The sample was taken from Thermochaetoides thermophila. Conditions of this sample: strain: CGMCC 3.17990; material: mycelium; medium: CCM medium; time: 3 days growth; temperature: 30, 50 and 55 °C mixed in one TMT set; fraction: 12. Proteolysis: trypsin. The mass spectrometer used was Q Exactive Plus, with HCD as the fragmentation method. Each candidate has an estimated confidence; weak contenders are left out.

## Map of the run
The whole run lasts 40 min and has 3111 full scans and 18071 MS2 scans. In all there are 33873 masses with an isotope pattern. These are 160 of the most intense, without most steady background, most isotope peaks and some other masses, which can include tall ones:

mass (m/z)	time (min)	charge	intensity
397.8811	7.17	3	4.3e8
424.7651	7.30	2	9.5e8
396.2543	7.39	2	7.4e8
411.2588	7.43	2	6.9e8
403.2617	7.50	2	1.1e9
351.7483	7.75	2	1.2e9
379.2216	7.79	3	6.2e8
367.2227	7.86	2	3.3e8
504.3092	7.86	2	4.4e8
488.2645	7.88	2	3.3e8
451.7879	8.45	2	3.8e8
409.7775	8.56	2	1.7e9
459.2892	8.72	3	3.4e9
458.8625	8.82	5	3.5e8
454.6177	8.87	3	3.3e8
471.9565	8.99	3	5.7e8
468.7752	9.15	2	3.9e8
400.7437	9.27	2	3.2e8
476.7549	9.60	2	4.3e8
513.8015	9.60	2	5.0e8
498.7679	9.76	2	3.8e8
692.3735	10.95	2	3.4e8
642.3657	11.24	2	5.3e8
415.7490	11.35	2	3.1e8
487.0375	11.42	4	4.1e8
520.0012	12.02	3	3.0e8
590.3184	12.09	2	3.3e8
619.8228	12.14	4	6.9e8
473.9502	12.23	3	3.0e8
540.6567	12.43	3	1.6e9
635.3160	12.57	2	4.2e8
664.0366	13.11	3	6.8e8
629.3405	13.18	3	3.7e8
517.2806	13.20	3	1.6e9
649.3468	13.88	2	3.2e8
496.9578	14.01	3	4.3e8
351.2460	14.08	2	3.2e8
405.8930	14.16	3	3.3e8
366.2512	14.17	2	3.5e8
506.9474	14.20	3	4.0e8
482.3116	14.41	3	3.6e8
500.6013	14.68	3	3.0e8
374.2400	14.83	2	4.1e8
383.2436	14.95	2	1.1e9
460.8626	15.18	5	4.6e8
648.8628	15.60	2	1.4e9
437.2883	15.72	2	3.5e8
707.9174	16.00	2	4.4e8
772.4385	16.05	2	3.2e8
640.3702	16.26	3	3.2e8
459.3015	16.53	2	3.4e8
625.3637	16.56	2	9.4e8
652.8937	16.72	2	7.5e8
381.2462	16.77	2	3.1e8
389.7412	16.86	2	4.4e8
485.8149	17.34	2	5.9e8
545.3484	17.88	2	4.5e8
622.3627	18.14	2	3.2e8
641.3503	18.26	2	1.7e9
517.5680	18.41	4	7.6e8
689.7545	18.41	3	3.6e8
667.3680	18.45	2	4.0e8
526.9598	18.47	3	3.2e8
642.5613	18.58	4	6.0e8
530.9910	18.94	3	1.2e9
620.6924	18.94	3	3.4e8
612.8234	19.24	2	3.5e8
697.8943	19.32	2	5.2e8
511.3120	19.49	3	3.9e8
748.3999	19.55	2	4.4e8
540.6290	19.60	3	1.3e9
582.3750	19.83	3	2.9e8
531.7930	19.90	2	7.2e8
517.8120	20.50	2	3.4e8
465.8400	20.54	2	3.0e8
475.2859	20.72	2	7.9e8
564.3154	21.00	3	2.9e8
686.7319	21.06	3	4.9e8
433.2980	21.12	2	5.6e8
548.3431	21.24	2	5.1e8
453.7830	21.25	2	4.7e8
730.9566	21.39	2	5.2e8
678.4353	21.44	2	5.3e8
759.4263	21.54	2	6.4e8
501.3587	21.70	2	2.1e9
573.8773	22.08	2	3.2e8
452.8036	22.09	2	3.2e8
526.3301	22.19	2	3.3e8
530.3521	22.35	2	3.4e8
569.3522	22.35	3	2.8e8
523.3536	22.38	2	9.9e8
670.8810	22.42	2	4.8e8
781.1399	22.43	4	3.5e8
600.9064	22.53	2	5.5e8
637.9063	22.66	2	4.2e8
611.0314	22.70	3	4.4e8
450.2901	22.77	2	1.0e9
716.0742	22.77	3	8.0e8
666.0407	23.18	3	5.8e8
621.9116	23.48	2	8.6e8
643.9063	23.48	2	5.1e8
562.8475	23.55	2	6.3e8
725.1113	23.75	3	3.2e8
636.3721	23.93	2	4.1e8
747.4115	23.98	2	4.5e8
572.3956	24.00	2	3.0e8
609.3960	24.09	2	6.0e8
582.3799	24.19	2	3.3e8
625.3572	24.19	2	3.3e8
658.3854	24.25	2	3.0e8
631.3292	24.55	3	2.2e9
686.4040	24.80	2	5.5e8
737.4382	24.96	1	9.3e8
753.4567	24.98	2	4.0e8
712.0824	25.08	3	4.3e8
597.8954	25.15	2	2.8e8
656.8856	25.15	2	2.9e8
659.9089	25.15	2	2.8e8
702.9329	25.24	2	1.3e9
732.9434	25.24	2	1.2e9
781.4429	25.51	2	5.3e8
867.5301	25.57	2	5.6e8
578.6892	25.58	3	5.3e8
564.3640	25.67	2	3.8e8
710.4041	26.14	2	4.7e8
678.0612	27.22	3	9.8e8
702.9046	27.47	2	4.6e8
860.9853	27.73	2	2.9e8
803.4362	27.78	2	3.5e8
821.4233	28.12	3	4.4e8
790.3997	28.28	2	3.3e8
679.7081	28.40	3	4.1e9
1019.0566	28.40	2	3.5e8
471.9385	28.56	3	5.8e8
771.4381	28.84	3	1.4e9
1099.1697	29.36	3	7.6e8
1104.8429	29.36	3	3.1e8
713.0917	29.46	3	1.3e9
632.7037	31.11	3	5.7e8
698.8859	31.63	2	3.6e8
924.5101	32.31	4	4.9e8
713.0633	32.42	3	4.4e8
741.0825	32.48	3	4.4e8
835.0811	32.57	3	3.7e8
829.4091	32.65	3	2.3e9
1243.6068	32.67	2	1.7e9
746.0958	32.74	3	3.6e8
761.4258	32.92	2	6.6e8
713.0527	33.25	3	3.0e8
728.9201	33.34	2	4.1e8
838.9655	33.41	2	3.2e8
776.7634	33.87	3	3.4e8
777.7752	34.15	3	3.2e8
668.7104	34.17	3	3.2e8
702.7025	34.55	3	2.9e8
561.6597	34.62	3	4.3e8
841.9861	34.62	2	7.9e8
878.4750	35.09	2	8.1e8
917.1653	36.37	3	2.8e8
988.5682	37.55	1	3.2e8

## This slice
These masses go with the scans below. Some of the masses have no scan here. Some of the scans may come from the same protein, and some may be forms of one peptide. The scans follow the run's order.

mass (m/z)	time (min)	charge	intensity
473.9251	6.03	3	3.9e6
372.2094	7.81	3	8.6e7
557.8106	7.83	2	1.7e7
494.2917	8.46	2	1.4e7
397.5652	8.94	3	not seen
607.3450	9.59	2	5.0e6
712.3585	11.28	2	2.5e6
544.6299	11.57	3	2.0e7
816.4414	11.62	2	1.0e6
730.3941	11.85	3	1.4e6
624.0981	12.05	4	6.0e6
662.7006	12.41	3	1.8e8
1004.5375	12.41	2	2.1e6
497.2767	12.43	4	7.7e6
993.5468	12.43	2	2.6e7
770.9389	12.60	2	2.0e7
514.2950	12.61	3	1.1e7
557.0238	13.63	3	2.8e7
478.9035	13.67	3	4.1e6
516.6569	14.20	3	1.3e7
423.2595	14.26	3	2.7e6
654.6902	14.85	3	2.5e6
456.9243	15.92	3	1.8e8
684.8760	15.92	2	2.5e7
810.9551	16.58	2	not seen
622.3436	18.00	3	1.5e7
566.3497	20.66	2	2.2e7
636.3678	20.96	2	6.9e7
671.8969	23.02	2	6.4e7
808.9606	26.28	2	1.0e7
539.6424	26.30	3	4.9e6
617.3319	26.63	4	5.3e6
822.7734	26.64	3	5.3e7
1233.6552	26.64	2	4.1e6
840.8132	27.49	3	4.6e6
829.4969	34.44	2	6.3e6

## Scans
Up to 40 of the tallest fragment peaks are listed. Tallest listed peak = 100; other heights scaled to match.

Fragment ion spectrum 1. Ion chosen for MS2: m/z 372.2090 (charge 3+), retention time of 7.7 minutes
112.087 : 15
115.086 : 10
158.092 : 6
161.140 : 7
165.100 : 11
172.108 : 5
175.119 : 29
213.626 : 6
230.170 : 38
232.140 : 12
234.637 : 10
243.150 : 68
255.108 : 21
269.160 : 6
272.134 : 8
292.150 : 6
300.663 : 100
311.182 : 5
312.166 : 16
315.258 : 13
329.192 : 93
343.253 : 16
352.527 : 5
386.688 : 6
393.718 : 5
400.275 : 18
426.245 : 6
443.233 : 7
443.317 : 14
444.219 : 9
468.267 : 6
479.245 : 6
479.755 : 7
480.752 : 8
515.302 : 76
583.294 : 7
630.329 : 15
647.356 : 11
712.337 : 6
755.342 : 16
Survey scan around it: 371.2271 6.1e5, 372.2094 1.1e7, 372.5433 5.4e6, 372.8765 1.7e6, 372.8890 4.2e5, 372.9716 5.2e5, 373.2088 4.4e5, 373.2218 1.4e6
Best candidate: (+229.16)-IGDDRPGR
Estimated probability: 0.99
From: Small nuclear ribonucleoprotein G (CTHT_0074540, G0SI53, Chaetomium thermophilum)
Explained peaks: R-NH3 immonium 112.087, y1-NH3 158.092, y3^2 165.100, y1 175.119, intact tag 230.170, y2 232.140, y4-NH3^2 234.637, y4^2 243.150, int DR 272.134, y5-NH3^2 292.150, y5^2 300.663, y3-H2O 311.182, y3-NH3 312.166, a1 315.258, y3 329.192, b1 343.253, y7^2 386.688, b5^2 393.718, b2 400.275, y4-NH3 468.267, b3 515.302, y5-NH3 583.294, b4 630.329, y7-NH3 755.342

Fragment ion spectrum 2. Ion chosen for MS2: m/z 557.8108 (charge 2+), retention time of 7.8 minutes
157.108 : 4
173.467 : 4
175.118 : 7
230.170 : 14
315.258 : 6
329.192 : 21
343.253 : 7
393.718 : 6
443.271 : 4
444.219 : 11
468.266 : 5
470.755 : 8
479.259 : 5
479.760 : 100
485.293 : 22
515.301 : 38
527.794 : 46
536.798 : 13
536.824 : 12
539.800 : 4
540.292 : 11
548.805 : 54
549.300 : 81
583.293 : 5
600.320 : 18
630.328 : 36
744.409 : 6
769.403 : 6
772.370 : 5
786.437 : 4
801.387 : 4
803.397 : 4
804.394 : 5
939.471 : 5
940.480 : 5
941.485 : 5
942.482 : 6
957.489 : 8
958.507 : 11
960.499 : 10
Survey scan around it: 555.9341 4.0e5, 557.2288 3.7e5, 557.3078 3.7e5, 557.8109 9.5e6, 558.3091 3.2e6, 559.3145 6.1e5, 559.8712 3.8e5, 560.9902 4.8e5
Same neutral mass as scan 1, in a different charge state and at about the same time. Recurring here: that scan's b1, b3, b4, b5^2, y1 and y3.
Best candidate: (+229.16)-IGDDRPGR
Estimated probability: 0.99
From: Small nuclear ribonucleoprotein G (CTHT_0074540, G0SI53, Chaetomium thermophilum)
Explained peaks: y1-H2O 157.108, y1 175.118, intact tag 230.170, a1 315.258, y3 329.192, b1 343.253, b5^2 393.718, y4-NH3 468.266, b7^2 470.755, y4 485.293, b3 515.301, prec-H2O^2 548.805, prec-NH3^2 549.300, y5-NH3 583.293, y5 600.320, b4 630.328, b5-NH3 769.403, y7 772.370

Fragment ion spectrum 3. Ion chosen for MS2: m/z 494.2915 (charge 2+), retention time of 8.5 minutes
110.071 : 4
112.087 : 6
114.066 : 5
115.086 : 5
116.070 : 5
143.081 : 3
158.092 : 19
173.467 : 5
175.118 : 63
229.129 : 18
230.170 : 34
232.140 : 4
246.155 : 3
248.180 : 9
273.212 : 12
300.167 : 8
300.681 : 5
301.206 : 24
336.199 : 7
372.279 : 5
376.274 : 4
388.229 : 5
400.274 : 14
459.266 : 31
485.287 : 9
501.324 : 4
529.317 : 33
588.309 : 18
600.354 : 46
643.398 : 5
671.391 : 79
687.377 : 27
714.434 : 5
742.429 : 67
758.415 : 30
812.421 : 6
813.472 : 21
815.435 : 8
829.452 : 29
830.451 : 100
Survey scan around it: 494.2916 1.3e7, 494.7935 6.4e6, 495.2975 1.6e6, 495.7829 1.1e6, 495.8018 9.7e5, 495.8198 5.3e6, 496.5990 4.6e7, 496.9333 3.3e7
Best candidate: (+229.16)-AVEAAAAR
Estimated probability: 0.99
From: Sensitive to high expression protein 9, mitochondrial (CTHT_0037090, G0S7P7, Chaetomium thermophilum)
Explained peaks: R-NH3 immonium 112.087, int AA-CO 115.086, int AA 143.081, y1-NH3 158.092, y1 175.118, y2-NH3 229.129, intact tag 230.170, y2 246.155, a1 273.212, y3-NH3 300.167, b1 301.206, a2 372.279, y4 388.229, b2 400.274, y5 459.266, prec-H2O^2 485.287, a3 501.324, b3 529.317, y6 588.309, b4 600.354, a5 643.398, b5 671.391, y7 687.377, a6 714.434, b6 742.429, b7 813.472

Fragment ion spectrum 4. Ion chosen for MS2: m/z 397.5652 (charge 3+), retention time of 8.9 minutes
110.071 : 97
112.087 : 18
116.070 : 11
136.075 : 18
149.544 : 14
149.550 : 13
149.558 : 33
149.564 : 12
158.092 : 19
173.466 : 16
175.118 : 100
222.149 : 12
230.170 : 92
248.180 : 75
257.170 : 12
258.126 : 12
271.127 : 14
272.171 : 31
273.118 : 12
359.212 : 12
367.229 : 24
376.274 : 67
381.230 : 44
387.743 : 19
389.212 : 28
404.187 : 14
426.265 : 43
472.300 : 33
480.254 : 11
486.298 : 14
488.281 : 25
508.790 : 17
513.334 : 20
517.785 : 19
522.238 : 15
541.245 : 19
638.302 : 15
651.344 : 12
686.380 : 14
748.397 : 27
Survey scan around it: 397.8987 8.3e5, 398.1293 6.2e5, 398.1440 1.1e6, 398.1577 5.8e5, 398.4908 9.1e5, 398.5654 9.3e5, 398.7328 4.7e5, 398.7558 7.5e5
Best candidate: (+229.16)-GRPYVVDR
Estimated probability: 0.99
From: Amine oxidase domain-containing protein (CTHT_0057670, G0SCL6, Chaetomium thermophilum)
Explained peaks: R-NH3 immonium 112.087, Y immonium 136.075, y1-NH3 158.092, y1 175.118, b2^2 222.149, intact tag 230.170, y2-NH3 273.118, y3 389.212, b2-NH3 426.265, y4 488.281, b7^2 508.790, y5 651.344, b4-NH3 686.380, y6 748.397

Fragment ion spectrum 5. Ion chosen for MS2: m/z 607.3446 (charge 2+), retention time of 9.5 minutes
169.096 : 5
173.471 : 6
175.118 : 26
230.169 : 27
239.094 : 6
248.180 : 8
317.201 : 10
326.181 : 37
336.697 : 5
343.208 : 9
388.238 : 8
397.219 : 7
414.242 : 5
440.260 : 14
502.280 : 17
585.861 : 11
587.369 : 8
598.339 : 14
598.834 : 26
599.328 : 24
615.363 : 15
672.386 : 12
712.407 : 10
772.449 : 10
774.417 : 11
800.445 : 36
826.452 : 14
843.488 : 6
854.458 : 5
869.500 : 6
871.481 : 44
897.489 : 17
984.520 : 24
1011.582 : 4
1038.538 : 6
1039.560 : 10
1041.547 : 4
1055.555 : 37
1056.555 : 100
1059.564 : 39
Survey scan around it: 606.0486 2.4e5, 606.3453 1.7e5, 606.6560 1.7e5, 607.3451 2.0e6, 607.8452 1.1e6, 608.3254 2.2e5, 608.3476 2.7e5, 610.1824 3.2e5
Best candidate: (+229.16)-SANLGQAPAR
Estimated probability: 0.99
From: acetyl-CoA C-acetyltransferase (CTHT_0054890, G0SBV1, Chaetomium thermophilum)
Explained peaks: int AP 169.096, y1 175.118, intact tag 230.169, b1 317.201, y3-NH3 326.181, y3 343.208, b2 388.238, y4-NH3 397.219, y4 414.242, b3 502.280, a4 587.369, prec-H2O^2 598.339, prec-NH3^2 598.834, y6 599.328, b4 615.363, b5 672.386, y7 712.407, a6 772.449, b6 800.445, y8 826.452, a7 843.488, b7-NH3 854.458, b7 871.481, y9 897.489, a9 1011.582, b9 1039.560

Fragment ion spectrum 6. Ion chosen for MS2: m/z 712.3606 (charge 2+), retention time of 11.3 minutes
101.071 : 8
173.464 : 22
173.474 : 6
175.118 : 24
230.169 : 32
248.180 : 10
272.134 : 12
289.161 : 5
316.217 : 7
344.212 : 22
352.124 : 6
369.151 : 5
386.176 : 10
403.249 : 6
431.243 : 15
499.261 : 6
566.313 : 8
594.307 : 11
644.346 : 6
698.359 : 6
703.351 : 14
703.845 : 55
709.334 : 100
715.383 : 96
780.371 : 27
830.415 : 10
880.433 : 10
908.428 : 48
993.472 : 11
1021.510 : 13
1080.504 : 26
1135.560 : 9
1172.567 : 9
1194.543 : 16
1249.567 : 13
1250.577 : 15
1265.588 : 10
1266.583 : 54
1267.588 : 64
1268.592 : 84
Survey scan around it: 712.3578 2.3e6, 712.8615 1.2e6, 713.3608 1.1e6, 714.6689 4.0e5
Best candidate: (+229.16)-NSYDAQLNNR
Estimated probability: 0.99
From: DNA replication licensing factor MCM2 (CTHT_0063200, G0SEB9, Chaetomium thermophilum)
Explained peaks: Q immonium 101.071, y1 175.118, intact tag 230.169, y2-NH3 272.134, y2 289.161, a1 316.217, b1 344.212, y3-NH3 386.176, a2 403.249, b2 431.243, y4-NH3 499.261, a3 566.313, b3 594.307, y5 644.346, y6-NH3 698.359, prec-H2O^2 703.351, prec-NH3^2 703.845, b4 709.334, y6 715.383, b5 780.371, y7 830.415, a6 880.433, b6 908.428, y8 993.472, b7 1021.510, y9 1080.504, b8 1135.560

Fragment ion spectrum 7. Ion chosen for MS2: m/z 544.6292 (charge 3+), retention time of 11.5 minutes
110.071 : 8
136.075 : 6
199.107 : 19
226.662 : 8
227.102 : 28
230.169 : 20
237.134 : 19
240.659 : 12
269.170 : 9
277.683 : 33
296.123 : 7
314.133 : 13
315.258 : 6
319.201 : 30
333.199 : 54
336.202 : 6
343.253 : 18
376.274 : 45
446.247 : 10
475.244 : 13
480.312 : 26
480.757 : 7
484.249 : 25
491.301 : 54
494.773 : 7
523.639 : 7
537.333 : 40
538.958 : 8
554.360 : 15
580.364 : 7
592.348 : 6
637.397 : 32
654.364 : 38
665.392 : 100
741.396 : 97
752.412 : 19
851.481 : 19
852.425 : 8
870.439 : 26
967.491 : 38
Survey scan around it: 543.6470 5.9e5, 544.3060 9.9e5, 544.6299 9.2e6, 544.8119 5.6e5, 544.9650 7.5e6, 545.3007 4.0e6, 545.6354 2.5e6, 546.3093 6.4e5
Best candidate: (+229.16)-LHGQPESYDK(+229.16)
Estimated probability: 0.99
From: calcium/calmodulin-dependent protein kinase (CTHT_0057770, G0SCM6, Chaetomium thermophilum)
Explained peaks: H immonium 110.071, Y immonium 136.075, int PE-CO 199.107, int PE 227.102, intact tag 230.169, b2^2 240.659, b3^2 269.170, int PES-H2O 296.123, int PES 314.133, a1 315.258, b4^2 333.199, b1 343.253, y1 376.274, b6^2 446.247, y6-H2O^2 475.244, b2 480.312, b7-H2O^2 480.757, y6^2 484.249, y2 491.301, b3 537.333, prec-NH3^3 538.958, a4 637.397, y3 654.364, b4 665.392, y4 741.396, y5-H2O 852.425, y5 870.439, y6 967.491

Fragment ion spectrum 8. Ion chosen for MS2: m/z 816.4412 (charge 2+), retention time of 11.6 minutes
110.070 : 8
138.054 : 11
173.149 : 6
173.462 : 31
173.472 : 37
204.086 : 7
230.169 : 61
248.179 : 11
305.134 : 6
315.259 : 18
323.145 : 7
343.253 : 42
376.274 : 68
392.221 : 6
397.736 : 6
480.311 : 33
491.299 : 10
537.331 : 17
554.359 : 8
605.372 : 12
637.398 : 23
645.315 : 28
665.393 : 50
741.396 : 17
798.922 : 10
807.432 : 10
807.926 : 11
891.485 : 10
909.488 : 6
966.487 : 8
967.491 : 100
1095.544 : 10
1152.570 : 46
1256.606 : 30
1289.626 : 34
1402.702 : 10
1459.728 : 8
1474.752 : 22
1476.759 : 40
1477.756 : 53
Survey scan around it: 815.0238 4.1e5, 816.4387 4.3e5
Same neutral mass as scan 7, in a different charge state and at about the same time. Shared peaks include scan 7's b1, b2, b3, b4, y1, y2, y4 and y6.
Best candidate: (+229.16)-LHGQPESYDK(+229.16)
Estimated probability: 0.99
From: calcium/calmodulin-dependent protein kinase (CTHT_0057770, G0SCM6, Chaetomium thermophilum)
Explained peaks: H immonium 110.070, intact tag 230.169, a1 315.259, int HGQ 323.145, b1 343.253, y1 376.274, b2 480.311, y2 491.299, b3 537.331, a4 637.398, y9^2 645.315, b4 665.393, y4 741.396, prec-H2O^2 807.432, prec-NH3^2 807.926, b6 891.485, y6 967.491, y7 1095.544, y8 1152.570, b9 1256.606, y9 1289.626

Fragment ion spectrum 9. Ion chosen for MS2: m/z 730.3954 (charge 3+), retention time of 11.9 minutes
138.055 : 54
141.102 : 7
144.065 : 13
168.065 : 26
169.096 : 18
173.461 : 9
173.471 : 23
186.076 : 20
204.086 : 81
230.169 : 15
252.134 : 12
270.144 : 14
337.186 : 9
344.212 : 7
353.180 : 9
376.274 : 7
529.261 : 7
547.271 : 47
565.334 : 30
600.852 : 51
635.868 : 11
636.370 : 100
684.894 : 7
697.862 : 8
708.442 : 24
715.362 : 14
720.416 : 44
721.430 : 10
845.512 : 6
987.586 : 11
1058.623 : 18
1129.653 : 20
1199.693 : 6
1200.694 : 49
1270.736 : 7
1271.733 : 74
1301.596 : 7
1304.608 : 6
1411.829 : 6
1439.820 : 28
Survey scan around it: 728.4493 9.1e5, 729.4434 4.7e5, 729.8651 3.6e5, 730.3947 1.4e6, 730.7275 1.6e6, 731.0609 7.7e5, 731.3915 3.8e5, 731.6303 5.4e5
Best candidate: unassigned

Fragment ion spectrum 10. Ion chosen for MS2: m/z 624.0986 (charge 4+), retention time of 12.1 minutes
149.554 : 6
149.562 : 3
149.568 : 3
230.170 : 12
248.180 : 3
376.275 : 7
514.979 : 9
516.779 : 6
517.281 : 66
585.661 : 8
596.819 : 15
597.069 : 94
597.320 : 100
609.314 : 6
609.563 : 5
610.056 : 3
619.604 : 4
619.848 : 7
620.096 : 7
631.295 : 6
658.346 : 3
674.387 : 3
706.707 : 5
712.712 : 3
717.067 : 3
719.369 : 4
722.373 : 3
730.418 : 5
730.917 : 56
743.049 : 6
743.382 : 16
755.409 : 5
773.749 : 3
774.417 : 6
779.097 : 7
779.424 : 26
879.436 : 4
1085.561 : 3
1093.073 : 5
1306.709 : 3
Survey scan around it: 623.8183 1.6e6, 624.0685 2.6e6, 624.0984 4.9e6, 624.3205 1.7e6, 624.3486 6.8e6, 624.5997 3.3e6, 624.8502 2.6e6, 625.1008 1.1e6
Best candidate: (+229.16)-DESK(+229.16)DPNAQAMK(+229.16)DK(+229.16)
Estimated probability: 0.90
From: Eukaryotic translation initiation factor 3 subunit G (TIF35, G0S5V8, Chaetomium thermophilum)
Explained peaks: intact tag 230.170, y1 376.275, b5^2 517.281, prec-NH3^4 619.848, prec-NH3^4 M+1 620.096, b8^2 658.346, b13^3 706.707, y13^3 717.067, b9^2 722.373, y9^2 730.917, y10-H2O^2 779.424

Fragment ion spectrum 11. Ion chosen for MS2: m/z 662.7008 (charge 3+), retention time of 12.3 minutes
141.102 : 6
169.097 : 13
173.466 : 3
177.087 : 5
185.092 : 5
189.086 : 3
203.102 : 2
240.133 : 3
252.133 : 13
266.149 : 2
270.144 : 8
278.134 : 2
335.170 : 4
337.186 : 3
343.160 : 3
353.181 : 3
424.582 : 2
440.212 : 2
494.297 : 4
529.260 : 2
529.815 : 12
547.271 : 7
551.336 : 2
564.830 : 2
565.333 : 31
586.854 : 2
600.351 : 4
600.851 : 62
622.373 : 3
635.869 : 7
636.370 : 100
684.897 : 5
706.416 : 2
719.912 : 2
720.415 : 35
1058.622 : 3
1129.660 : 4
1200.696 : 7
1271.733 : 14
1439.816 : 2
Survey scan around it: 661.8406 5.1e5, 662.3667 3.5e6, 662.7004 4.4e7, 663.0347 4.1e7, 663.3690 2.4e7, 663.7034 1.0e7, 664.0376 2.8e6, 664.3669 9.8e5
Best candidate: (+229.16)-K(+229.16)EEAAAAAAPAPATTSA
Estimated probability: 0.99
From: Uncharacterized protein (CTHT_0043090, G0SAQ2, Chaetomium thermophilum)
Explained peaks: int AP-CO 141.102, int AP 169.097, y2 177.087, int TT-H2O 185.092, int TS 189.086, int TT 203.102, int AAP 240.133, int PAT-H2O 252.133, int PAP 266.149, int PAT 270.144, y3 278.134, int APAP 337.186, int EAAA 343.160, b5^2 494.297, y6-H2O 529.260, b6^2 529.815, y6 547.271, b7^2 565.333, b8^2 600.851, b9^2 636.370, b10^2 684.897, b11^2 720.415, b6 1058.622, b7 1129.660, b8 1200.696, b9 1271.733, b11 1439.816

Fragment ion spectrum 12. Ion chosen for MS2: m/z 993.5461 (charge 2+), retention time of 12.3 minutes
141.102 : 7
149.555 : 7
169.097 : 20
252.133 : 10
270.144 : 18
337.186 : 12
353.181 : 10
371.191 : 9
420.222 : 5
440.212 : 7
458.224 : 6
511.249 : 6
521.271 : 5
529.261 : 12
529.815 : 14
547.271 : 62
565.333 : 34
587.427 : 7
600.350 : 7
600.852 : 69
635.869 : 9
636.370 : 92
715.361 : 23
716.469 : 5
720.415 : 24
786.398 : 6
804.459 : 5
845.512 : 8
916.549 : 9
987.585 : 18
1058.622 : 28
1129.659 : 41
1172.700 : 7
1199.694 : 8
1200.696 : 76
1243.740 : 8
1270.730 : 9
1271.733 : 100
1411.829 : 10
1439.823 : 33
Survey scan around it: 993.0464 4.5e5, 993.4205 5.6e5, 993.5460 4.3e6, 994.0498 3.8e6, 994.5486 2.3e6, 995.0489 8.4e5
Same neutral mass as scan 11, in a different charge state and at about the same time. Recurring here: that scan's b7, b8, b8^2, b9, b9^2, b11, b11^2 and y6.
Best candidate: (+229.16)-K(+229.16)EEAAAAAAPAPATTSA
Estimated probability: 0.99
From: Uncharacterized protein (CTHT_0043090, G0SAQ2, Chaetomium thermophilum)
Explained peaks: int AP-CO 141.102, int AP 169.097, int PAT-H2O 252.133, int PAT 270.144, int APAP 337.186, int PATT 371.191, int PATTS 458.224, y6-H2O 529.261, y6 547.271, b1 587.427, b8^2 600.852, b9^2 636.370, y8 715.361, b2 716.469, b11^2 720.415, y9 786.398, b13^2 804.459, b3 845.512, b4 916.549, b5 987.585, b6 1058.622, b7 1129.659, a8 1172.700, b8 1200.696, a9 1243.740, b9 1271.733, a11 1411.829, b11 1439.823

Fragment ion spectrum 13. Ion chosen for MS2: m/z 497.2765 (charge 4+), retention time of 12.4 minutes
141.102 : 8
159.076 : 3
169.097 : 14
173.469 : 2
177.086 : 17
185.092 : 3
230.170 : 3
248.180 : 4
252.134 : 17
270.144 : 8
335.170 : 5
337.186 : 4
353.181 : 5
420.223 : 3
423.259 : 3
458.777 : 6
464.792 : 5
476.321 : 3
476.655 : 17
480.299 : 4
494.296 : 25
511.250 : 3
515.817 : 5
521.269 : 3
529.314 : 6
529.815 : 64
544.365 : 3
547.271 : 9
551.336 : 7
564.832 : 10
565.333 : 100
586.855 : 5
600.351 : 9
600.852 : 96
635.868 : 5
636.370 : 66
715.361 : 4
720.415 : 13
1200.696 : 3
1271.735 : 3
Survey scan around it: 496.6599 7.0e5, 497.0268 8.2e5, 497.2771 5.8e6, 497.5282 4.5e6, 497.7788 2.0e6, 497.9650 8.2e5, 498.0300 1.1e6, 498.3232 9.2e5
Same neutral mass as scan 12, at another charge and at about the same time. The peaks in common include that scan's b8, b8^2, b9, b9^2, b11^2, y6 and y8.
Best candidate: (+229.16)-K(+229.16)EEAAAAAAPAPATTSA
Estimated probability: 0.99
From: Uncharacterized protein (CTHT_0043090, G0SAQ2, Chaetomium thermophilum)
Explained peaks: int AP-CO 141.102, y2-H2O 159.076, int AP 169.097, y2 177.086, intact tag 230.170, int PAT-H2O 252.134, int PAT 270.144, int APAP 337.186, b3^2 423.259, b4^2 458.777, b5^2 494.296, b6^2 529.815, y6 547.271, b7^2 565.333, b8^2 600.852, b9^2 636.370, y8 715.361, b11^2 720.415, b8 1200.696, b9 1271.735

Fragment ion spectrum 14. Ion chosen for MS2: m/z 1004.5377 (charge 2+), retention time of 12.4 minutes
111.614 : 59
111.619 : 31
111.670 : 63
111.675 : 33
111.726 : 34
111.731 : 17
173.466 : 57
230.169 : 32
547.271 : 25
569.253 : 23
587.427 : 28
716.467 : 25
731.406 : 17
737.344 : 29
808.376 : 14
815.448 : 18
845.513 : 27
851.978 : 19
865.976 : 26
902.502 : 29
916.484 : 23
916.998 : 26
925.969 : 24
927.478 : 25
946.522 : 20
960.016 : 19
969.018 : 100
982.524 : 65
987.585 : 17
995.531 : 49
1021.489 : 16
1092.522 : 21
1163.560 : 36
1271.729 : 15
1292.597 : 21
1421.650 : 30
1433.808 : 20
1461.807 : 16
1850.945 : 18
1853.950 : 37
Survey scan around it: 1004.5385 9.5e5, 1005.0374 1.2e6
Best candidate: no confident match

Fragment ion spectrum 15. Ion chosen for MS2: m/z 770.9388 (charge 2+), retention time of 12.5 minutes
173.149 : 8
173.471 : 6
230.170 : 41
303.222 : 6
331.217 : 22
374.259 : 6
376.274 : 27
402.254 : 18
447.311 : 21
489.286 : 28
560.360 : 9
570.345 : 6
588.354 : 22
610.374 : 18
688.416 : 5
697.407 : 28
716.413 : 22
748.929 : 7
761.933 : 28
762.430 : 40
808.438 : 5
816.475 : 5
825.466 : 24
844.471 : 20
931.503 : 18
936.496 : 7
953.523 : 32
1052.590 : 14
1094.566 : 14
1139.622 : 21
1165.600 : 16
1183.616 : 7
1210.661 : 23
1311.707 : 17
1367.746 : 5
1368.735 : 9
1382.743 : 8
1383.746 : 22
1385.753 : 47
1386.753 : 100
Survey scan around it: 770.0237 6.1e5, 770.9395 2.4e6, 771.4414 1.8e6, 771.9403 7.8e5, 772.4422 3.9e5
Best candidate: (+229.16)-TASVQQSYAK(+229.16)
Estimated probability: 0.99
From: Carbonic anhydrase (CTHT_0017790, G0S2M7, Chaetomium thermophilum)
Explained peaks: intact tag 230.170, a1 303.222, b1 331.217, a2 374.259, y1 376.274, b2 402.254, y2 447.311, b3 489.286, a4 560.360, b4-H2O 570.345, b4 588.354, y3 610.374, a5 688.416, y4 697.407, b5 716.413, prec-H2O^2 761.933, prec-NH3^2 762.430, y5-NH3 808.438, a6 816.475, y5 825.466, b6 844.471, b7 931.503, y6-NH3 936.496, y6 953.523, y7 1052.590, b8 1094.566, y8 1139.622, b9 1165.600, y9 1210.661

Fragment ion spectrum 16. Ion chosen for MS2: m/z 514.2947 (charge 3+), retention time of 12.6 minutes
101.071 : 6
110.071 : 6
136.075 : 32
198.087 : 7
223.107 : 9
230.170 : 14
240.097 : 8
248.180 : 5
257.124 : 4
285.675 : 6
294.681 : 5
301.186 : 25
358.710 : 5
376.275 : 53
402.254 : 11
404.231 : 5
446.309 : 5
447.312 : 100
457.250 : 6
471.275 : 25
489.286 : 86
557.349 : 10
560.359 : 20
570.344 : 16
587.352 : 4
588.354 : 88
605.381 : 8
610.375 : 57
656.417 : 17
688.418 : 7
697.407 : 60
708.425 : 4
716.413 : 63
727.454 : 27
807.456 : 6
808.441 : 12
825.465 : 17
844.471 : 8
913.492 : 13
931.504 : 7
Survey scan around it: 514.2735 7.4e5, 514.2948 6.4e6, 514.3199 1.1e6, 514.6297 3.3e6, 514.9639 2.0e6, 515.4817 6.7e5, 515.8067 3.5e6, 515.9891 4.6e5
Same neutral mass as scan 15, in a different charge state and at about the same time. Shared peaks include scan 15's b5, b6, b7, y1, y2, y3, y4 and y5.
Best candidate: (+229.16)-TASVQQSYAK(+229.16)
Estimated probability: 0.99
From: Carbonic anhydrase (CTHT_0017790, G0S2M7, Chaetomium thermophilum)
Explained peaks: Q immonium 101.071, Y immonium 136.075, intact tag 230.170, int QQ 257.124, y1 376.275, b2 402.254, y5-H2O^2 404.231, y2 447.312, b3-H2O 471.275, b3 489.286, a4 560.359, b4-H2O 570.344, b4 588.354, y3 610.375, a5 688.418, y4 697.407, b5 716.413, y5-H2O 807.456, y5-NH3 808.441, y5 825.465, b6 844.471, b7-H2O 913.492, b7 931.504

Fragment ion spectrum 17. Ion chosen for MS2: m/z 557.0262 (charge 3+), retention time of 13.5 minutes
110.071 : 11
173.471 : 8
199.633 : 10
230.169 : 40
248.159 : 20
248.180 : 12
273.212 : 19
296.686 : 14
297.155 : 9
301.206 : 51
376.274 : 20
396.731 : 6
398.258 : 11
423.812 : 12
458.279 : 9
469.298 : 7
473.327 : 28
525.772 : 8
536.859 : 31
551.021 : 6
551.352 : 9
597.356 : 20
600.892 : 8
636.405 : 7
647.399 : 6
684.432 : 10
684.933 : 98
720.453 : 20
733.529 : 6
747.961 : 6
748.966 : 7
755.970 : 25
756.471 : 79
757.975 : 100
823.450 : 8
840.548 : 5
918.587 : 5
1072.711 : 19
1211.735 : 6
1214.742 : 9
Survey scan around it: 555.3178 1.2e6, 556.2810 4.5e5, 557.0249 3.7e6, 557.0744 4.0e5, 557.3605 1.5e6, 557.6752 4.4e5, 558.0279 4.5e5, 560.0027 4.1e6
Best candidate: (+229.16)-APAQPELK(+229.16)K(+229.16)
Estimated probability: 0.99
From: Small nuclear ribonucleoprotein G (CTHT_0074540, G0SI53, Chaetomium thermophilum)
Explained peaks: intact tag 230.169, a1 273.212, int PAQ 297.155, b1 301.206, y1 376.274, b2 398.258, y3^2 423.812, b3 469.298, y5^2 536.859, prec-H2O^3 551.021, prec-NH3^3 551.352, b4 597.356, y6^2 600.892, y7^2 636.405, b8^2 647.399, y8^2 684.933, y2 733.529, b6 823.450, y5 1072.711

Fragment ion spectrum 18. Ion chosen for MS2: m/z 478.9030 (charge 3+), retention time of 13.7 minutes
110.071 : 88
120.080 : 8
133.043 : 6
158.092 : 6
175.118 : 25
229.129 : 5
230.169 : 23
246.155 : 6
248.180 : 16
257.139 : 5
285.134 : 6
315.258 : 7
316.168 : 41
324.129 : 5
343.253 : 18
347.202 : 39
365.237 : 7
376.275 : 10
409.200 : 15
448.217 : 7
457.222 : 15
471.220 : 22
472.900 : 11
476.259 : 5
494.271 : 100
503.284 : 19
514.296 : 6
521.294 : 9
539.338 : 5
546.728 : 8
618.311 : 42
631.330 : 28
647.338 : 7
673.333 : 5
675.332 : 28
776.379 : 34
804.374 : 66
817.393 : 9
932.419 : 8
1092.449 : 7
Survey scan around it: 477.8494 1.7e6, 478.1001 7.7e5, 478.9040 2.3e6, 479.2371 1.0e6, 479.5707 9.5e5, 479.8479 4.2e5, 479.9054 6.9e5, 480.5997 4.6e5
Best candidate: (+229.16)-IC(+57.02)N(+0.98)GEHFTAR
Estimated probability: 0.99
From: Eukaryotic translation initiation factor 3 subunit G (TIF35, G0S5V8, Chaetomium thermophilum)
Explained peaks: H immonium 110.071, F immonium 120.080, C(cam) immonium 133.043, y1-NH3 158.092, y1 175.118, y2-NH3 229.129, intact tag 230.169, y2 246.155, int HF-CO 257.139, int HF 285.134, a1 315.258, y5^2 316.168, int GEH 324.129, b1 343.253, y3 347.202, y7^2 409.200, b6^2 471.220, prec-H2O^3 472.900, y4-H2O 476.259, y4 494.271, b2 503.284, y9^2 546.728, b3 618.311, y5 631.330, a4 647.338, b4 675.332, a5 776.379, b5 804.374, y7 817.393, y8 932.419, y9 1092.449

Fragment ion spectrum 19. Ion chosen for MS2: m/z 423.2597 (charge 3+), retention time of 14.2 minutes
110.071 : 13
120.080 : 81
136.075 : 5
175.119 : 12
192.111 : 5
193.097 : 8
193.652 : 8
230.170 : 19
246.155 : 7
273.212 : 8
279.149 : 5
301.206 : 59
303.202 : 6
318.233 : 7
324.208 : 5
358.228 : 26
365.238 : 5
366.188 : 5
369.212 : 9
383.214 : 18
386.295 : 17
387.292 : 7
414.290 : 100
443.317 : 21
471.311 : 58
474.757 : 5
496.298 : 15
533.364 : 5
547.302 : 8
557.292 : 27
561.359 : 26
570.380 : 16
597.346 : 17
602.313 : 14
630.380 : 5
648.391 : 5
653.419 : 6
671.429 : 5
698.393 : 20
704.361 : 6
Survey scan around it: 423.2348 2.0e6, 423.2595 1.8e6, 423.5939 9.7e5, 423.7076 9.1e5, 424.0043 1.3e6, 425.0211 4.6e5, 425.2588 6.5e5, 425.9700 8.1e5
Best candidate: (+229.16)-AGIVTTLHAR
Estimated probability: 0.99
From: DNA replication licensing factor MCM2 (CTHT_0063200, G0SEB9, Chaetomium thermophilum)
Explained peaks: H immonium 110.071, y1 175.119, y3^2 192.111, intact tag 230.170, y2 246.155, a1 273.212, b1 301.206, b2 358.228, y3-NH3 366.188, y3 383.214, a3 443.317, b3 471.311, y4 496.298, b4 570.380, y5 597.346, b5-H2O 653.419, b5 671.429, y6 698.393

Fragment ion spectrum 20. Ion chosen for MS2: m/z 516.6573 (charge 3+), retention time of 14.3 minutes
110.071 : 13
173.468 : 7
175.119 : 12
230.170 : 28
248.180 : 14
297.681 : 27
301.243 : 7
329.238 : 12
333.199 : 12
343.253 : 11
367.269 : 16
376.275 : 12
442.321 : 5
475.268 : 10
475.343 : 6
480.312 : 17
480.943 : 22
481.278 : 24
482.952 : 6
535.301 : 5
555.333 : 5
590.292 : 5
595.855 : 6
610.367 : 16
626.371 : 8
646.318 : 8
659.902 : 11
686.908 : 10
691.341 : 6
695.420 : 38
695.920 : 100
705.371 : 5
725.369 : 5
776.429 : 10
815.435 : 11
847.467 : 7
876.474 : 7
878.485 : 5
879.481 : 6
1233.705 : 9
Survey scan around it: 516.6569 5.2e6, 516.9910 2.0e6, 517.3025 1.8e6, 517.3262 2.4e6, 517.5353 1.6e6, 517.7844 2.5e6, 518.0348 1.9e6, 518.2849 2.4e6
Best candidate: (+229.16)-VLEEDK(+229.16)K(+229.16)
Estimated probability: 0.90
From: Phosphoglycerate mutase family-like protein (CTHT_0044310, G0S927, Chaetomium thermophilum)
Explained peaks: intact tag 230.170, a1 301.243, b1 329.238, y2^2 367.269, y1 376.275, b2 442.321, y6^2 610.367, b5 815.435

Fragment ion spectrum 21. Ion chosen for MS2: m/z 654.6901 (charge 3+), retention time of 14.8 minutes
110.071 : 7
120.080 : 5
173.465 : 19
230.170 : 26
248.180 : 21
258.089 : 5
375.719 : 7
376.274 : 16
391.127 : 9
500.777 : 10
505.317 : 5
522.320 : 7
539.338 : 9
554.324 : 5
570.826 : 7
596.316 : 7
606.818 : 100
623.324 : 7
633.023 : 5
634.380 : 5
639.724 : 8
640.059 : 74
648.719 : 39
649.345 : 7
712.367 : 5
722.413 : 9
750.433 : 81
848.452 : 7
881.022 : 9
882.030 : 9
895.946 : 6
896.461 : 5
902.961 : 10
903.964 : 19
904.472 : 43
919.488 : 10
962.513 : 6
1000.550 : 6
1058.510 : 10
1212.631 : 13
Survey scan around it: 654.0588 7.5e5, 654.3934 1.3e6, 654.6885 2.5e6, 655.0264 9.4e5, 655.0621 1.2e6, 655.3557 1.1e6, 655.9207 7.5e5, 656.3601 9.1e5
Best candidate: (+229.16)-QGRPAFNPDPNYK(+229.16)
Estimated probability: 0.90
From: Exo-beta-1,3-glucanase-like protein (CTHT_0021860, G0S3N2, Chaetomium thermophilum)
Explained peaks: F immonium 120.080, intact tag 230.170, y4^2 375.719, y1 376.274, b7^2 500.777, y2 539.338, b3-NH3 554.324, b9^2 606.818, b11^2 712.367, b5-NH3 722.413, y4 750.433, y6 962.513, b7 1000.550, b9 1212.631

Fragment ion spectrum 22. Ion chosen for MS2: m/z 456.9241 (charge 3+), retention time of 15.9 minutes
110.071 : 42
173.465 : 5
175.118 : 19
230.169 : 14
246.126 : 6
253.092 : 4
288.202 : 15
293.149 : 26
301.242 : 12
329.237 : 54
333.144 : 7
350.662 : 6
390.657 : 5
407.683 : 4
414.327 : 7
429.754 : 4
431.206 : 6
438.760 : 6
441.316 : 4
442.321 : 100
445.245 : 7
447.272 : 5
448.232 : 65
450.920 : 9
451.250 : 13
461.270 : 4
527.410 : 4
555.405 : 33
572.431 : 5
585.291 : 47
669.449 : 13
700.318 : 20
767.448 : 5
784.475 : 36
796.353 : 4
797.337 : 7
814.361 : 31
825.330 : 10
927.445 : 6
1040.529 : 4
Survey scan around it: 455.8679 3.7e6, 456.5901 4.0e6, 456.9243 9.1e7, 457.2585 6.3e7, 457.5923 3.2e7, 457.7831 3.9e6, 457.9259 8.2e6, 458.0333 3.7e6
Best candidate: (+229.16)-VLINDHC(+57.02)LR
Estimated probability: 0.99
From: O-methyltransferase C-terminal domain-containing protein (CTHT_0014040, G0S1L6, Chaetomium thermophilum)
Explained peaks: H immonium 110.071, y1 175.118, intact tag 230.169, int DH 253.092, y2 288.202, y4^2 293.149, a1 301.242, b1 329.237, y5^2 350.662, y6^2 407.683, a2 414.327, y3-NH3 431.206, b2 442.321, y3 448.232, prec-H2O^3 450.920, prec-NH3^3 451.250, b6^2 461.270, a3 527.410, b3 555.405, y4 585.291, b4 669.449, y5 700.318, b5-NH3 767.448, b5 784.475, y6-H2O 796.353, y6-NH3 797.337, y6 814.361, y7 927.445, y8 1040.529

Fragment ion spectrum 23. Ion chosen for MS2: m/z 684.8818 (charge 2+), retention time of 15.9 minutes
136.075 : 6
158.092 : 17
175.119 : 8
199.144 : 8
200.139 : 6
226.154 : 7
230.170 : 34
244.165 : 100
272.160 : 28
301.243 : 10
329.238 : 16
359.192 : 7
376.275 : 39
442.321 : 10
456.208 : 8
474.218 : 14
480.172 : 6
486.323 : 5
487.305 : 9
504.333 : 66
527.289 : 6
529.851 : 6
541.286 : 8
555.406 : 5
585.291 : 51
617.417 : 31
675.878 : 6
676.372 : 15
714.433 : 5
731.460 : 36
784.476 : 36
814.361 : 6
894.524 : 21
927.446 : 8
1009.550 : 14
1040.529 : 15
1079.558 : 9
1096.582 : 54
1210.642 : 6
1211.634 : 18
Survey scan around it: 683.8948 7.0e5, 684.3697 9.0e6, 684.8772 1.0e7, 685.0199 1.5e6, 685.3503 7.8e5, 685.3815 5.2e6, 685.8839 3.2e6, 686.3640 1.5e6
The same neutral mass as scan 22, in a different charge state and at about the same time. Shared peaks include scan 22's b2, b3, b5, y1, y4, y6, y7 and y8.
Best candidate: (+229.16)-VLINDHC(+57.02)LR
Estimated probability: 0.99
From: O-methyltransferase C-terminal domain-containing protein (CTHT_0014040, G0S1L6, Chaetomium thermophilum)
Explained peaks: y1-NH3 158.092, y1 175.119, intact tag 230.170, a1 301.243, b1 329.238, b2 442.321, b7^2 541.286, b3 555.406, y4 585.291, prec-H2O^2 675.878, prec-NH3^2 676.372, b5 784.476, y6 814.361, y7 927.446, y8 1040.529

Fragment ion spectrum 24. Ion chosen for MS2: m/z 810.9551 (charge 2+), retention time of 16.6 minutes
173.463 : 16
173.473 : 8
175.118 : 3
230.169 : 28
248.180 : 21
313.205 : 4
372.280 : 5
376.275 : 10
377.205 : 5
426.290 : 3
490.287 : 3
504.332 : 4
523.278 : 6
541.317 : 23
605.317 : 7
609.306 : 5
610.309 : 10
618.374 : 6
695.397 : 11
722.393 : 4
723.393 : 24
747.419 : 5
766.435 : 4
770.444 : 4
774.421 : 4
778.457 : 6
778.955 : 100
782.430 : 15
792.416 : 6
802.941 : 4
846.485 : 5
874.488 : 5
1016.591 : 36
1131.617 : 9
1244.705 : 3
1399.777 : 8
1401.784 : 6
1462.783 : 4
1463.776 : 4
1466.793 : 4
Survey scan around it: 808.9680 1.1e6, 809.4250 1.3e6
Best candidate: (+229.16)-M(+15.99)IN(+0.98)GIVENQK(+229.16)
Estimated probability: 0.99
From: Sensitive to high expression protein 9, mitochondrial (CTHT_0037090, G0S7P7, Chaetomium thermophilum)
Explained peaks: intact tag 230.169, y1 376.275, b1 377.205, b2-CH4SO 426.290, b2 490.287, y2 504.332, b3-CH4SO 541.317, b3 605.317, y3 618.374, y4 747.419, prec-CH4SO^2 778.955, y5 846.485, b6 874.488, y7 1016.591, y8 1131.617, y9 1244.705

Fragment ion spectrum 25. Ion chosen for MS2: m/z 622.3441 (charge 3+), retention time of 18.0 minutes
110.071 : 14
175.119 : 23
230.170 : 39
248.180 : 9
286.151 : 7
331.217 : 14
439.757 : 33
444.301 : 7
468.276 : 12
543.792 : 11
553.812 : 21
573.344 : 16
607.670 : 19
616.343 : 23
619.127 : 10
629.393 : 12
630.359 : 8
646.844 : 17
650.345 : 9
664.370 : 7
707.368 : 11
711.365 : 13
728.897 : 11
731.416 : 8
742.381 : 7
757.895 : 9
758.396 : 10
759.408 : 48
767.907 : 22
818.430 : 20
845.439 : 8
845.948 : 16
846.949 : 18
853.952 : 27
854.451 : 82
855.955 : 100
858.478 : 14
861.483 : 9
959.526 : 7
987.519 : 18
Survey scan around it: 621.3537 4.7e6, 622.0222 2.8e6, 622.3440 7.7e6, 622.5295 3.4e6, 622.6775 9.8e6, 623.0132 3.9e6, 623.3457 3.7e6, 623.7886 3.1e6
Best candidate: (+229.16)-TLEGEVETMNK(+229.16)R
Estimated probability: 0.99
From: Uncharacterized protein (CTHT_0003040, G0RZI1, Chaetomium thermophilum)
Explained peaks: y1 175.119, intact tag 230.170, b1 331.217, y5^2 439.757, b2 444.301, y7^2 553.812, b3 573.344, prec-H2O^3 616.343, y3-NH3 629.393, b4 630.359, y9^2 646.844, y10^2 711.365, a5 731.416, b5 759.408, y11^2 767.907, b6 858.478, y5-NH3 861.483, a7 959.526, b7 987.519

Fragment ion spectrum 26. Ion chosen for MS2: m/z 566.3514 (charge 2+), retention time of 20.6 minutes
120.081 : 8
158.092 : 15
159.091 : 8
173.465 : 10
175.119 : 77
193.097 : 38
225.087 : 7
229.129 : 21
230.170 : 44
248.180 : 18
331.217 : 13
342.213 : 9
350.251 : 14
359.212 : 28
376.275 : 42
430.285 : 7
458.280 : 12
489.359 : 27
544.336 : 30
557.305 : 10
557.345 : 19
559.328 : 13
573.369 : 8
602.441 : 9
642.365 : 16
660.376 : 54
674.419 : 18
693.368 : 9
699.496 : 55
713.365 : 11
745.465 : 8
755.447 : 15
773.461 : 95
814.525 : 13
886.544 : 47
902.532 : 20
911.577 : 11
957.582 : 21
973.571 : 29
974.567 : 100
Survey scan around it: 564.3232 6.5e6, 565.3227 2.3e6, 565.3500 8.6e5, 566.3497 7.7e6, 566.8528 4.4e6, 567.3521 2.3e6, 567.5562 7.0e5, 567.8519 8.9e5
Best candidate: (+229.16)-EVTTLLAR
Estimated probability: 0.99
From: Sensitive to high expression protein 9, mitochondrial (CTHT_0037090, G0S7P7, Chaetomium thermophilum)
Explained peaks: y1-NH3 158.092, y1 175.119, y2-NH3 229.129, intact tag 230.170, a1 331.217, y3-NH3 342.213, b1 359.212, a2 430.285, b2 458.280, prec-H2O^2 557.345, b3 559.328, y5 573.369, b4-H2O 642.365, b4 660.376, y6 674.419, a5 745.465, b5-H2O 755.447, b5 773.461, b6 886.544, b7 957.582

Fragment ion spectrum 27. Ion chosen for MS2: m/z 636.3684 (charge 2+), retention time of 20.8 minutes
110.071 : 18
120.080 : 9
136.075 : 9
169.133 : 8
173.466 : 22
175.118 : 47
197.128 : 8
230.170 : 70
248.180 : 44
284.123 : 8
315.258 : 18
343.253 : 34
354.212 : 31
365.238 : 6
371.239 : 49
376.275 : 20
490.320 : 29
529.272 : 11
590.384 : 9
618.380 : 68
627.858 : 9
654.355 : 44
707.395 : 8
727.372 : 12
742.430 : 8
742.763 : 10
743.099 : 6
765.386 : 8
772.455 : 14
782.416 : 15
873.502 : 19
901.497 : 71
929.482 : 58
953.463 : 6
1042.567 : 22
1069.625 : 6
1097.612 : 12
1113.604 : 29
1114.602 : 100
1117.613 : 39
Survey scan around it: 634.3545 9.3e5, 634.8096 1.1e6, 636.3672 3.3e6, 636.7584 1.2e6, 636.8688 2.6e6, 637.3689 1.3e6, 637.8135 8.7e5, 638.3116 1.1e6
Best candidate: (+229.16)-LFQPGEPVR
Estimated probability: 0.99
From: Uncharacterized protein (CTHT_0028730, G0S7T3, Chaetomium thermophilum)
Explained peaks: F immonium 120.080, int PV-CO 169.133, y1 175.118, int PV 197.128, intact tag 230.170, int PGE 284.123, a1 315.258, b1 343.253, y3-NH3 354.212, y3 371.239, b2 490.320, a3 590.384, b3 618.380, prec-NH3^2 627.858, y6 654.355, y7-NH3 765.386, b5 772.455, y7 782.416, a6 873.502, b6 901.497, y8 929.482, a8 1069.625, b8 1097.612

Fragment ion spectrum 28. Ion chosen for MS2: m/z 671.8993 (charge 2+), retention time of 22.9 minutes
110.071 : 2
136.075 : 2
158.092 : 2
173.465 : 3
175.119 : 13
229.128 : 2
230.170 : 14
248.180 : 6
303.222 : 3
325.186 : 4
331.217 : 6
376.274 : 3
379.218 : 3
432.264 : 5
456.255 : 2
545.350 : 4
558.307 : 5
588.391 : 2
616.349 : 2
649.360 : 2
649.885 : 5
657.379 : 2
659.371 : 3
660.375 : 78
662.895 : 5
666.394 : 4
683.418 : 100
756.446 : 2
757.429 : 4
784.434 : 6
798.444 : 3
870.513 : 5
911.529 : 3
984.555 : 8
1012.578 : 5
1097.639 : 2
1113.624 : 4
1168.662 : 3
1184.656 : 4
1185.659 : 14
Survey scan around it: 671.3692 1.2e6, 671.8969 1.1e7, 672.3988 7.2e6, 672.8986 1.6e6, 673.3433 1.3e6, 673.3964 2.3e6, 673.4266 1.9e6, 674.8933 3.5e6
Best candidate: (+229.16)-TTLDPINLAR
Estimated probability: 0.99
From: O-methyltransferase C-terminal domain-containing protein (CTHT_0014040, G0S1L6, Chaetomium thermophilum)
Explained peaks: y1-NH3 158.092, y1 175.119, y2-NH3 229.128, intact tag 230.170, a1 303.222, int PIN 325.186, b1 331.217, b2 432.264, y4-NH3 456.255, b3 545.350, b4 660.375, prec-H2O^2 662.895, y6-NH3 666.394, y6 683.418, b5 757.429, y7 798.444, b6 870.513, y8 911.529, b7 984.555, y9 1012.578, b8 1097.639

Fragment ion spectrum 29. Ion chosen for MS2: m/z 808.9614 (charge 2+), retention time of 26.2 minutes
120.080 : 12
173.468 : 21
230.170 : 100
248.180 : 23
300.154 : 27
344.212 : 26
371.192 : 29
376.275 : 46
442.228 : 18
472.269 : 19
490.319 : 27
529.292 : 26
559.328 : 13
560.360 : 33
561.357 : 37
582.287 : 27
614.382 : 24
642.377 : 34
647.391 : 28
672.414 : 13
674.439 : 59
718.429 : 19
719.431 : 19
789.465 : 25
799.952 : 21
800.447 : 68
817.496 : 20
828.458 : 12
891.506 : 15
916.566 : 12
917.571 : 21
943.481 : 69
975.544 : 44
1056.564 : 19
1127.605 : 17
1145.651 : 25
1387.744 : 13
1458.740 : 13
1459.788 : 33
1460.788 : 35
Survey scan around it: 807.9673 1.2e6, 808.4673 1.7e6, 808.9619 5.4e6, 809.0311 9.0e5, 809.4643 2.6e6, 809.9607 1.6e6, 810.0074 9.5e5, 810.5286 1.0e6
Best candidate: (+229.16)-NQGIWDLANK(+229.16)
Estimated probability: 0.99
From: Amine oxidase domain-containing protein (CTHT_0057670, G0SCL6, Chaetomium thermophilum)
Explained peaks: intact tag 230.170, int DLA 300.154, b1 344.212, y1 376.275, b2 472.269, y2 490.319, b3 529.292, y3 561.357, a4 614.382, b4 642.377, y4 674.439, y5 789.465, prec-H2O^2 799.952, prec-NH3^2 800.447, b5 828.458, b6 943.481, y6 975.544, b7 1056.564, b8 1127.605, y8 1145.651

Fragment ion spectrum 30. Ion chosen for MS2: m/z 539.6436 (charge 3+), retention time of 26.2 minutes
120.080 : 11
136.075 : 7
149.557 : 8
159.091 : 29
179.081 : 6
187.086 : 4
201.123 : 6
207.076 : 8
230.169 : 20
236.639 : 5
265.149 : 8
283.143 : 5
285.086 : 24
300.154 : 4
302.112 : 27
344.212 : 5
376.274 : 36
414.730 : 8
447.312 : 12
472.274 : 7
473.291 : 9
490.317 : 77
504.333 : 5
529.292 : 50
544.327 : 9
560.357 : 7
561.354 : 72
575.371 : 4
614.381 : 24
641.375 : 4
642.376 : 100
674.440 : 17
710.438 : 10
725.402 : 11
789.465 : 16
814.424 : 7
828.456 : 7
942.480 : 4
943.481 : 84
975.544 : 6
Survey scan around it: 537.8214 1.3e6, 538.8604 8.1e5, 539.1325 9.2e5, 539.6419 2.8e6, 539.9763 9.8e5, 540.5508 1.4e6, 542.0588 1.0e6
Same neutral mass as scan 29, in a different charge state and at about the same time. Shared peaks include scan 29's b5, b6, y1, y2, y3, y4, y5 and y6.
Best candidate: (+229.16)-NQGIWDLANK(+229.16)
Estimated probability: 0.99
From: Amine oxidase domain-containing protein (CTHT_0057670, G0SCL6, Chaetomium thermophilum)
Explained peaks: W immonium 159.091, intact tag 230.169, int DLA 300.154, int WD 302.112, b1 344.212, y1 376.274, b2 472.274, y2-NH3 473.291, y2 490.317, b3 529.292, y3-NH3 544.327, y3 561.354, a4 614.381, b4 642.376, y4 674.440, y5 789.465, b5 828.456, b6 943.481, y6 975.544

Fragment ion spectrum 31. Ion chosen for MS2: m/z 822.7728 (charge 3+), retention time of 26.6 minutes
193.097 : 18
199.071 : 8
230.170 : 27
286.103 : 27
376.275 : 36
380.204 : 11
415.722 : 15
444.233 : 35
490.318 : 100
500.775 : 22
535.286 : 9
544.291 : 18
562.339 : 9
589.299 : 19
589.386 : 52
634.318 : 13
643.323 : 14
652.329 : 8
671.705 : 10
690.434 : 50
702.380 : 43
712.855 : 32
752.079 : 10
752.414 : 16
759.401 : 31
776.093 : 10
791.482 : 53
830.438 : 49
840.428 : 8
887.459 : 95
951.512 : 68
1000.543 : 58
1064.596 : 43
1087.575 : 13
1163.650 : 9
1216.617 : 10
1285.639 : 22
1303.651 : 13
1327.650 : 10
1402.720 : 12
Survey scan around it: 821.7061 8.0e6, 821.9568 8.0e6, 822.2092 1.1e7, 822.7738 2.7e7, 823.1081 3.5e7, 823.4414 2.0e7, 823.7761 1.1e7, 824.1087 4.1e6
Best candidate: (+229.16)-QC(+57.02)ALGAGLSESVIC(+57.02)TTVNK(+229.16)
Estimated probability: 0.99
From: acetyl-CoA C-acetyltransferase (CTHT_0054890, G0SBV1, Chaetomium thermophilum)
Explained peaks: intact tag 230.170, y1 376.275, y2 490.318, b3 589.299, y3 589.386, y4 690.434, b4 702.380, b5 759.401, y5 791.482, b6 830.438, b7 887.459, y6 951.512, b8 1000.543, y7 1064.596, b9 1087.575, b10 1216.617, b11-H2O 1285.639, b11 1303.651, b12 1402.720

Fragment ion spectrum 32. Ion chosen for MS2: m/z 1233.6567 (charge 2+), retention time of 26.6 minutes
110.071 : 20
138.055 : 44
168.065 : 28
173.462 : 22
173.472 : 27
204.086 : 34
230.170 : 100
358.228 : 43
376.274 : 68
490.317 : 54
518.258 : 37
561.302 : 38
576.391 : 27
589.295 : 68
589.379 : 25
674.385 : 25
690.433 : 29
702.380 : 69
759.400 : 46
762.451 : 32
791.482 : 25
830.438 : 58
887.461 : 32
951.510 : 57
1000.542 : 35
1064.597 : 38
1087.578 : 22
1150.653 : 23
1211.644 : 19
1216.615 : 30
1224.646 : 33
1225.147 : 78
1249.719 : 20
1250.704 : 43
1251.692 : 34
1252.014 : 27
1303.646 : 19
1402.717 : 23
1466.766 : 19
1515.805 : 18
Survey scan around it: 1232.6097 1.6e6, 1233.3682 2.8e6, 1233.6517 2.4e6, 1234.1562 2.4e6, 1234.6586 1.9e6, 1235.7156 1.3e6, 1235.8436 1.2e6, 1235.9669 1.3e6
Same neutral mass as scan 31, at another charge and at about the same time. Recurring here: that scan's b11, b12, y1, y2, y4, y5, y6 and y7.
Best candidate: (+229.16)-QC(+57.02)ALGAGLSESVIC(+57.02)TTVNK(+229.16)
Estimated probability: 0.99
From: acetyl-CoA C-acetyltransferase (CTHT_0054890, G0SBV1, Chaetomium thermophilum)
Explained peaks: intact tag 230.170, b1 358.228, y1 376.274, y2 490.317, b2 518.258, a3 561.302, b3 589.295, a4 674.385, y4 690.433, b4 702.380, b5 759.400, y5 791.482, b6 830.438, b7 887.461, y6 951.510, b8 1000.542, y7 1064.597, b9 1087.578, b10 1216.615, prec-H2O^2 1224.646, prec-NH3^2 1225.147, y9 1250.704, b11 1303.646, b12 1402.717, y11 1466.766, b13 1515.805

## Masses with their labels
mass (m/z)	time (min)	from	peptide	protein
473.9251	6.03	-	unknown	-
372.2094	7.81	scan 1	(+229.16)-IGDDRPGR	Small nuclear ribonucleoprotein G (G0SI53)
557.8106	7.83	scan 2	(+229.16)-IGDDRPGR	Small nuclear ribonucleoprotein G (G0SI53)
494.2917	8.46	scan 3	(+229.16)-AVEAAAAR	Sensitive to high expression protein 9, mitochondrial (G0S7P7)
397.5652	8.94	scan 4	(+229.16)-GRPYVVDR	Amine oxidase domain-containing protein (G0SCL6)
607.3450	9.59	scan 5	(+229.16)-SANLGQAPAR	acetyl-CoA C-acetyltransferase (G0SBV1)
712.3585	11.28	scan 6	(+229.16)-NSYDAQLNNR	DNA replication licensing factor MCM2 (G0SEB9)
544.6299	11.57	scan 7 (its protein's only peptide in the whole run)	(+229.16)-LHGQPESYDK(+229.16)	calcium/calmodulin-dependent protein kinase (G0SCM6) (rests on one peptide)
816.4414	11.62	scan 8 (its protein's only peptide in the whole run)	(+229.16)-LHGQPESYDK(+229.16)	calcium/calmodulin-dependent protein kinase (G0SCM6) (rests on one peptide)
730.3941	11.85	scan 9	unknown	-
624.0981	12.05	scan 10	(+229.16)-DESK(+229.16)DPNAQAMK(+229.16)DK(+229.16)	TIF35
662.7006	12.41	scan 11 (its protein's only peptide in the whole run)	(+229.16)-K(+229.16)EEAAAAAAPAPATTSA	Uncharacterized protein (G0SAQ2) (rests on one peptide)
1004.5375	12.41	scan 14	unknown	-
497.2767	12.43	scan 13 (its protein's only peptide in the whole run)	(+229.16)-K(+229.16)EEAAAAAAPAPATTSA	Uncharacterized protein (G0SAQ2) (rests on one peptide)
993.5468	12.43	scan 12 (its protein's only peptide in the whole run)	(+229.16)-K(+229.16)EEAAAAAAPAPATTSA	Uncharacterized protein (G0SAQ2) (rests on one peptide)
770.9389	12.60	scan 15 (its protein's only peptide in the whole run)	(+229.16)-TASVQQSYAK(+229.16)	Carbonic anhydrase (G0S2M7) (rests on one peptide)
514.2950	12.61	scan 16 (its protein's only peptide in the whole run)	(+229.16)-TASVQQSYAK(+229.16)	Carbonic anhydrase (G0S2M7) (rests on one peptide)
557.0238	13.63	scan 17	(+229.16)-APAQPELK(+229.16)K(+229.16)	Small nuclear ribonucleoprotein G (G0SI53)
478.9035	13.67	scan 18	(+229.16)-IC(+57.02)N(+0.98)GEHFTAR	TIF35
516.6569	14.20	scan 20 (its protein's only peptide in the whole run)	(+229.16)-VLEEDK(+229.16)K(+229.16)	Phosphoglycerate mutase family-like protein (G0S927) (rests on one peptide)
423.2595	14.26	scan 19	(+229.16)-AGIVTTLHAR	DNA replication licensing factor MCM2 (G0SEB9)
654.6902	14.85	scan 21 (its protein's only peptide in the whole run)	(+229.16)-QGRPAFNPDPNYK(+229.16)	Exo-beta-1,3-glucanase-like protein (G0S3N2) (rests on one peptide)
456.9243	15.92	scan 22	(+229.16)-VLINDHC(+57.02)LR	O-methyltransferase C-terminal domain-containing protein (G0S1L6)
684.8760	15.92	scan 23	(+229.16)-VLINDHC(+57.02)LR	O-methyltransferase C-terminal domain-containing protein (G0S1L6)
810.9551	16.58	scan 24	(+229.16)-M(+15.99)IN(+0.98)GIVENQK(+229.16)	Sensitive to high expression protein 9, mitochondrial (G0S7P7)
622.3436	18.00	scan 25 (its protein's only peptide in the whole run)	(+229.16)-TLEGEVETMNK(+229.16)R	Uncharacterized protein (G0RZI1) (rests on one peptide)
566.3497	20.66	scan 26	(+229.16)-EVTTLLAR	Sensitive to high expression protein 9, mitochondrial (G0S7P7)
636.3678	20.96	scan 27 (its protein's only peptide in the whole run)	(+229.16)-LFQPGEPVR	Uncharacterized protein (G0S7T3) (rests on one peptide)
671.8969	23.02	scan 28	(+229.16)-TTLDPINLAR	O-methyltransferase C-terminal domain-containing protein (G0S1L6)
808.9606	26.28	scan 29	(+229.16)-NQGIWDLANK(+229.16)	Amine oxidase domain-containing protein (G0SCL6)
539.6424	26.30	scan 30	(+229.16)-NQGIWDLANK(+229.16)	Amine oxidase domain-containing protein (G0SCL6)
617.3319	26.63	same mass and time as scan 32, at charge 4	(+229.16)-QC(+57.02)ALGAGLSESVIC(+57.02)TTVNK(+229.16)	acetyl-CoA C-acetyltransferase (G0SBV1)
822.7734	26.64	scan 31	(+229.16)-QC(+57.02)ALGAGLSESVIC(+57.02)TTVNK(+229.16)	acetyl-CoA C-acetyltransferase (G0SBV1)
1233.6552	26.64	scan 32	(+229.16)-QC(+57.02)ALGAGLSESVIC(+57.02)TTVNK(+229.16)	acetyl-CoA C-acetyltransferase (G0SBV1)
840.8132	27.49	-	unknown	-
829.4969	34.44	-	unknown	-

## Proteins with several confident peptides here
- Scans 1, 2 and 17: 2 peptides of Small nuclear ribonucleoprotein G (CTHT_0074540, G0SI53, Chaetomium thermophilum). These scans cover residues 2-10 and 75-82 of its 82 residues.
- Scans 3, 24 and 26: 3 peptides of Sensitive to high expression protein 9, mitochondrial (CTHT_0037090, G0S7P7, Chaetomium thermophilum). These scans cover residues 273-280, 379-388 and 416-423 of its 543 residues.
- Scans 4, 29 and 30: 2 peptides of Amine oxidase domain-containing protein (CTHT_0057670, G0SCL6, Chaetomium thermophilum). These scans cover residues 46-53 and 327-336 of its 698 residues.
- Scans 5, 31 and 32: 2 peptides of acetyl-CoA C-acetyltransferase (CTHT_0054890, G0SBV1, Chaetomium thermophilum). These scans cover residues 62-90 of its 398 residues.
- Scans 6 and 19: 2 peptides of DNA replication licensing factor MCM2 (CTHT_0063200, G0SEB9, Chaetomium thermophilum). These scans cover residues 437-446 and 631-640 of its 893 residues.
- Scans 10 and 18: 2 peptides of Eukaryotic translation initiation factor 3 subunit G (TIF35, G0S5V8, Chaetomium thermophilum). These scans cover residues 112-125 and 135-144 of its 289 residues.
- Scans 22, 23 and 28: 2 peptides of O-methyltransferase C-terminal domain-containing protein (CTHT_0014040, G0S1L6, Chaetomium thermophilum). These scans cover residues 195-204 and 437-445 of its 523 residues.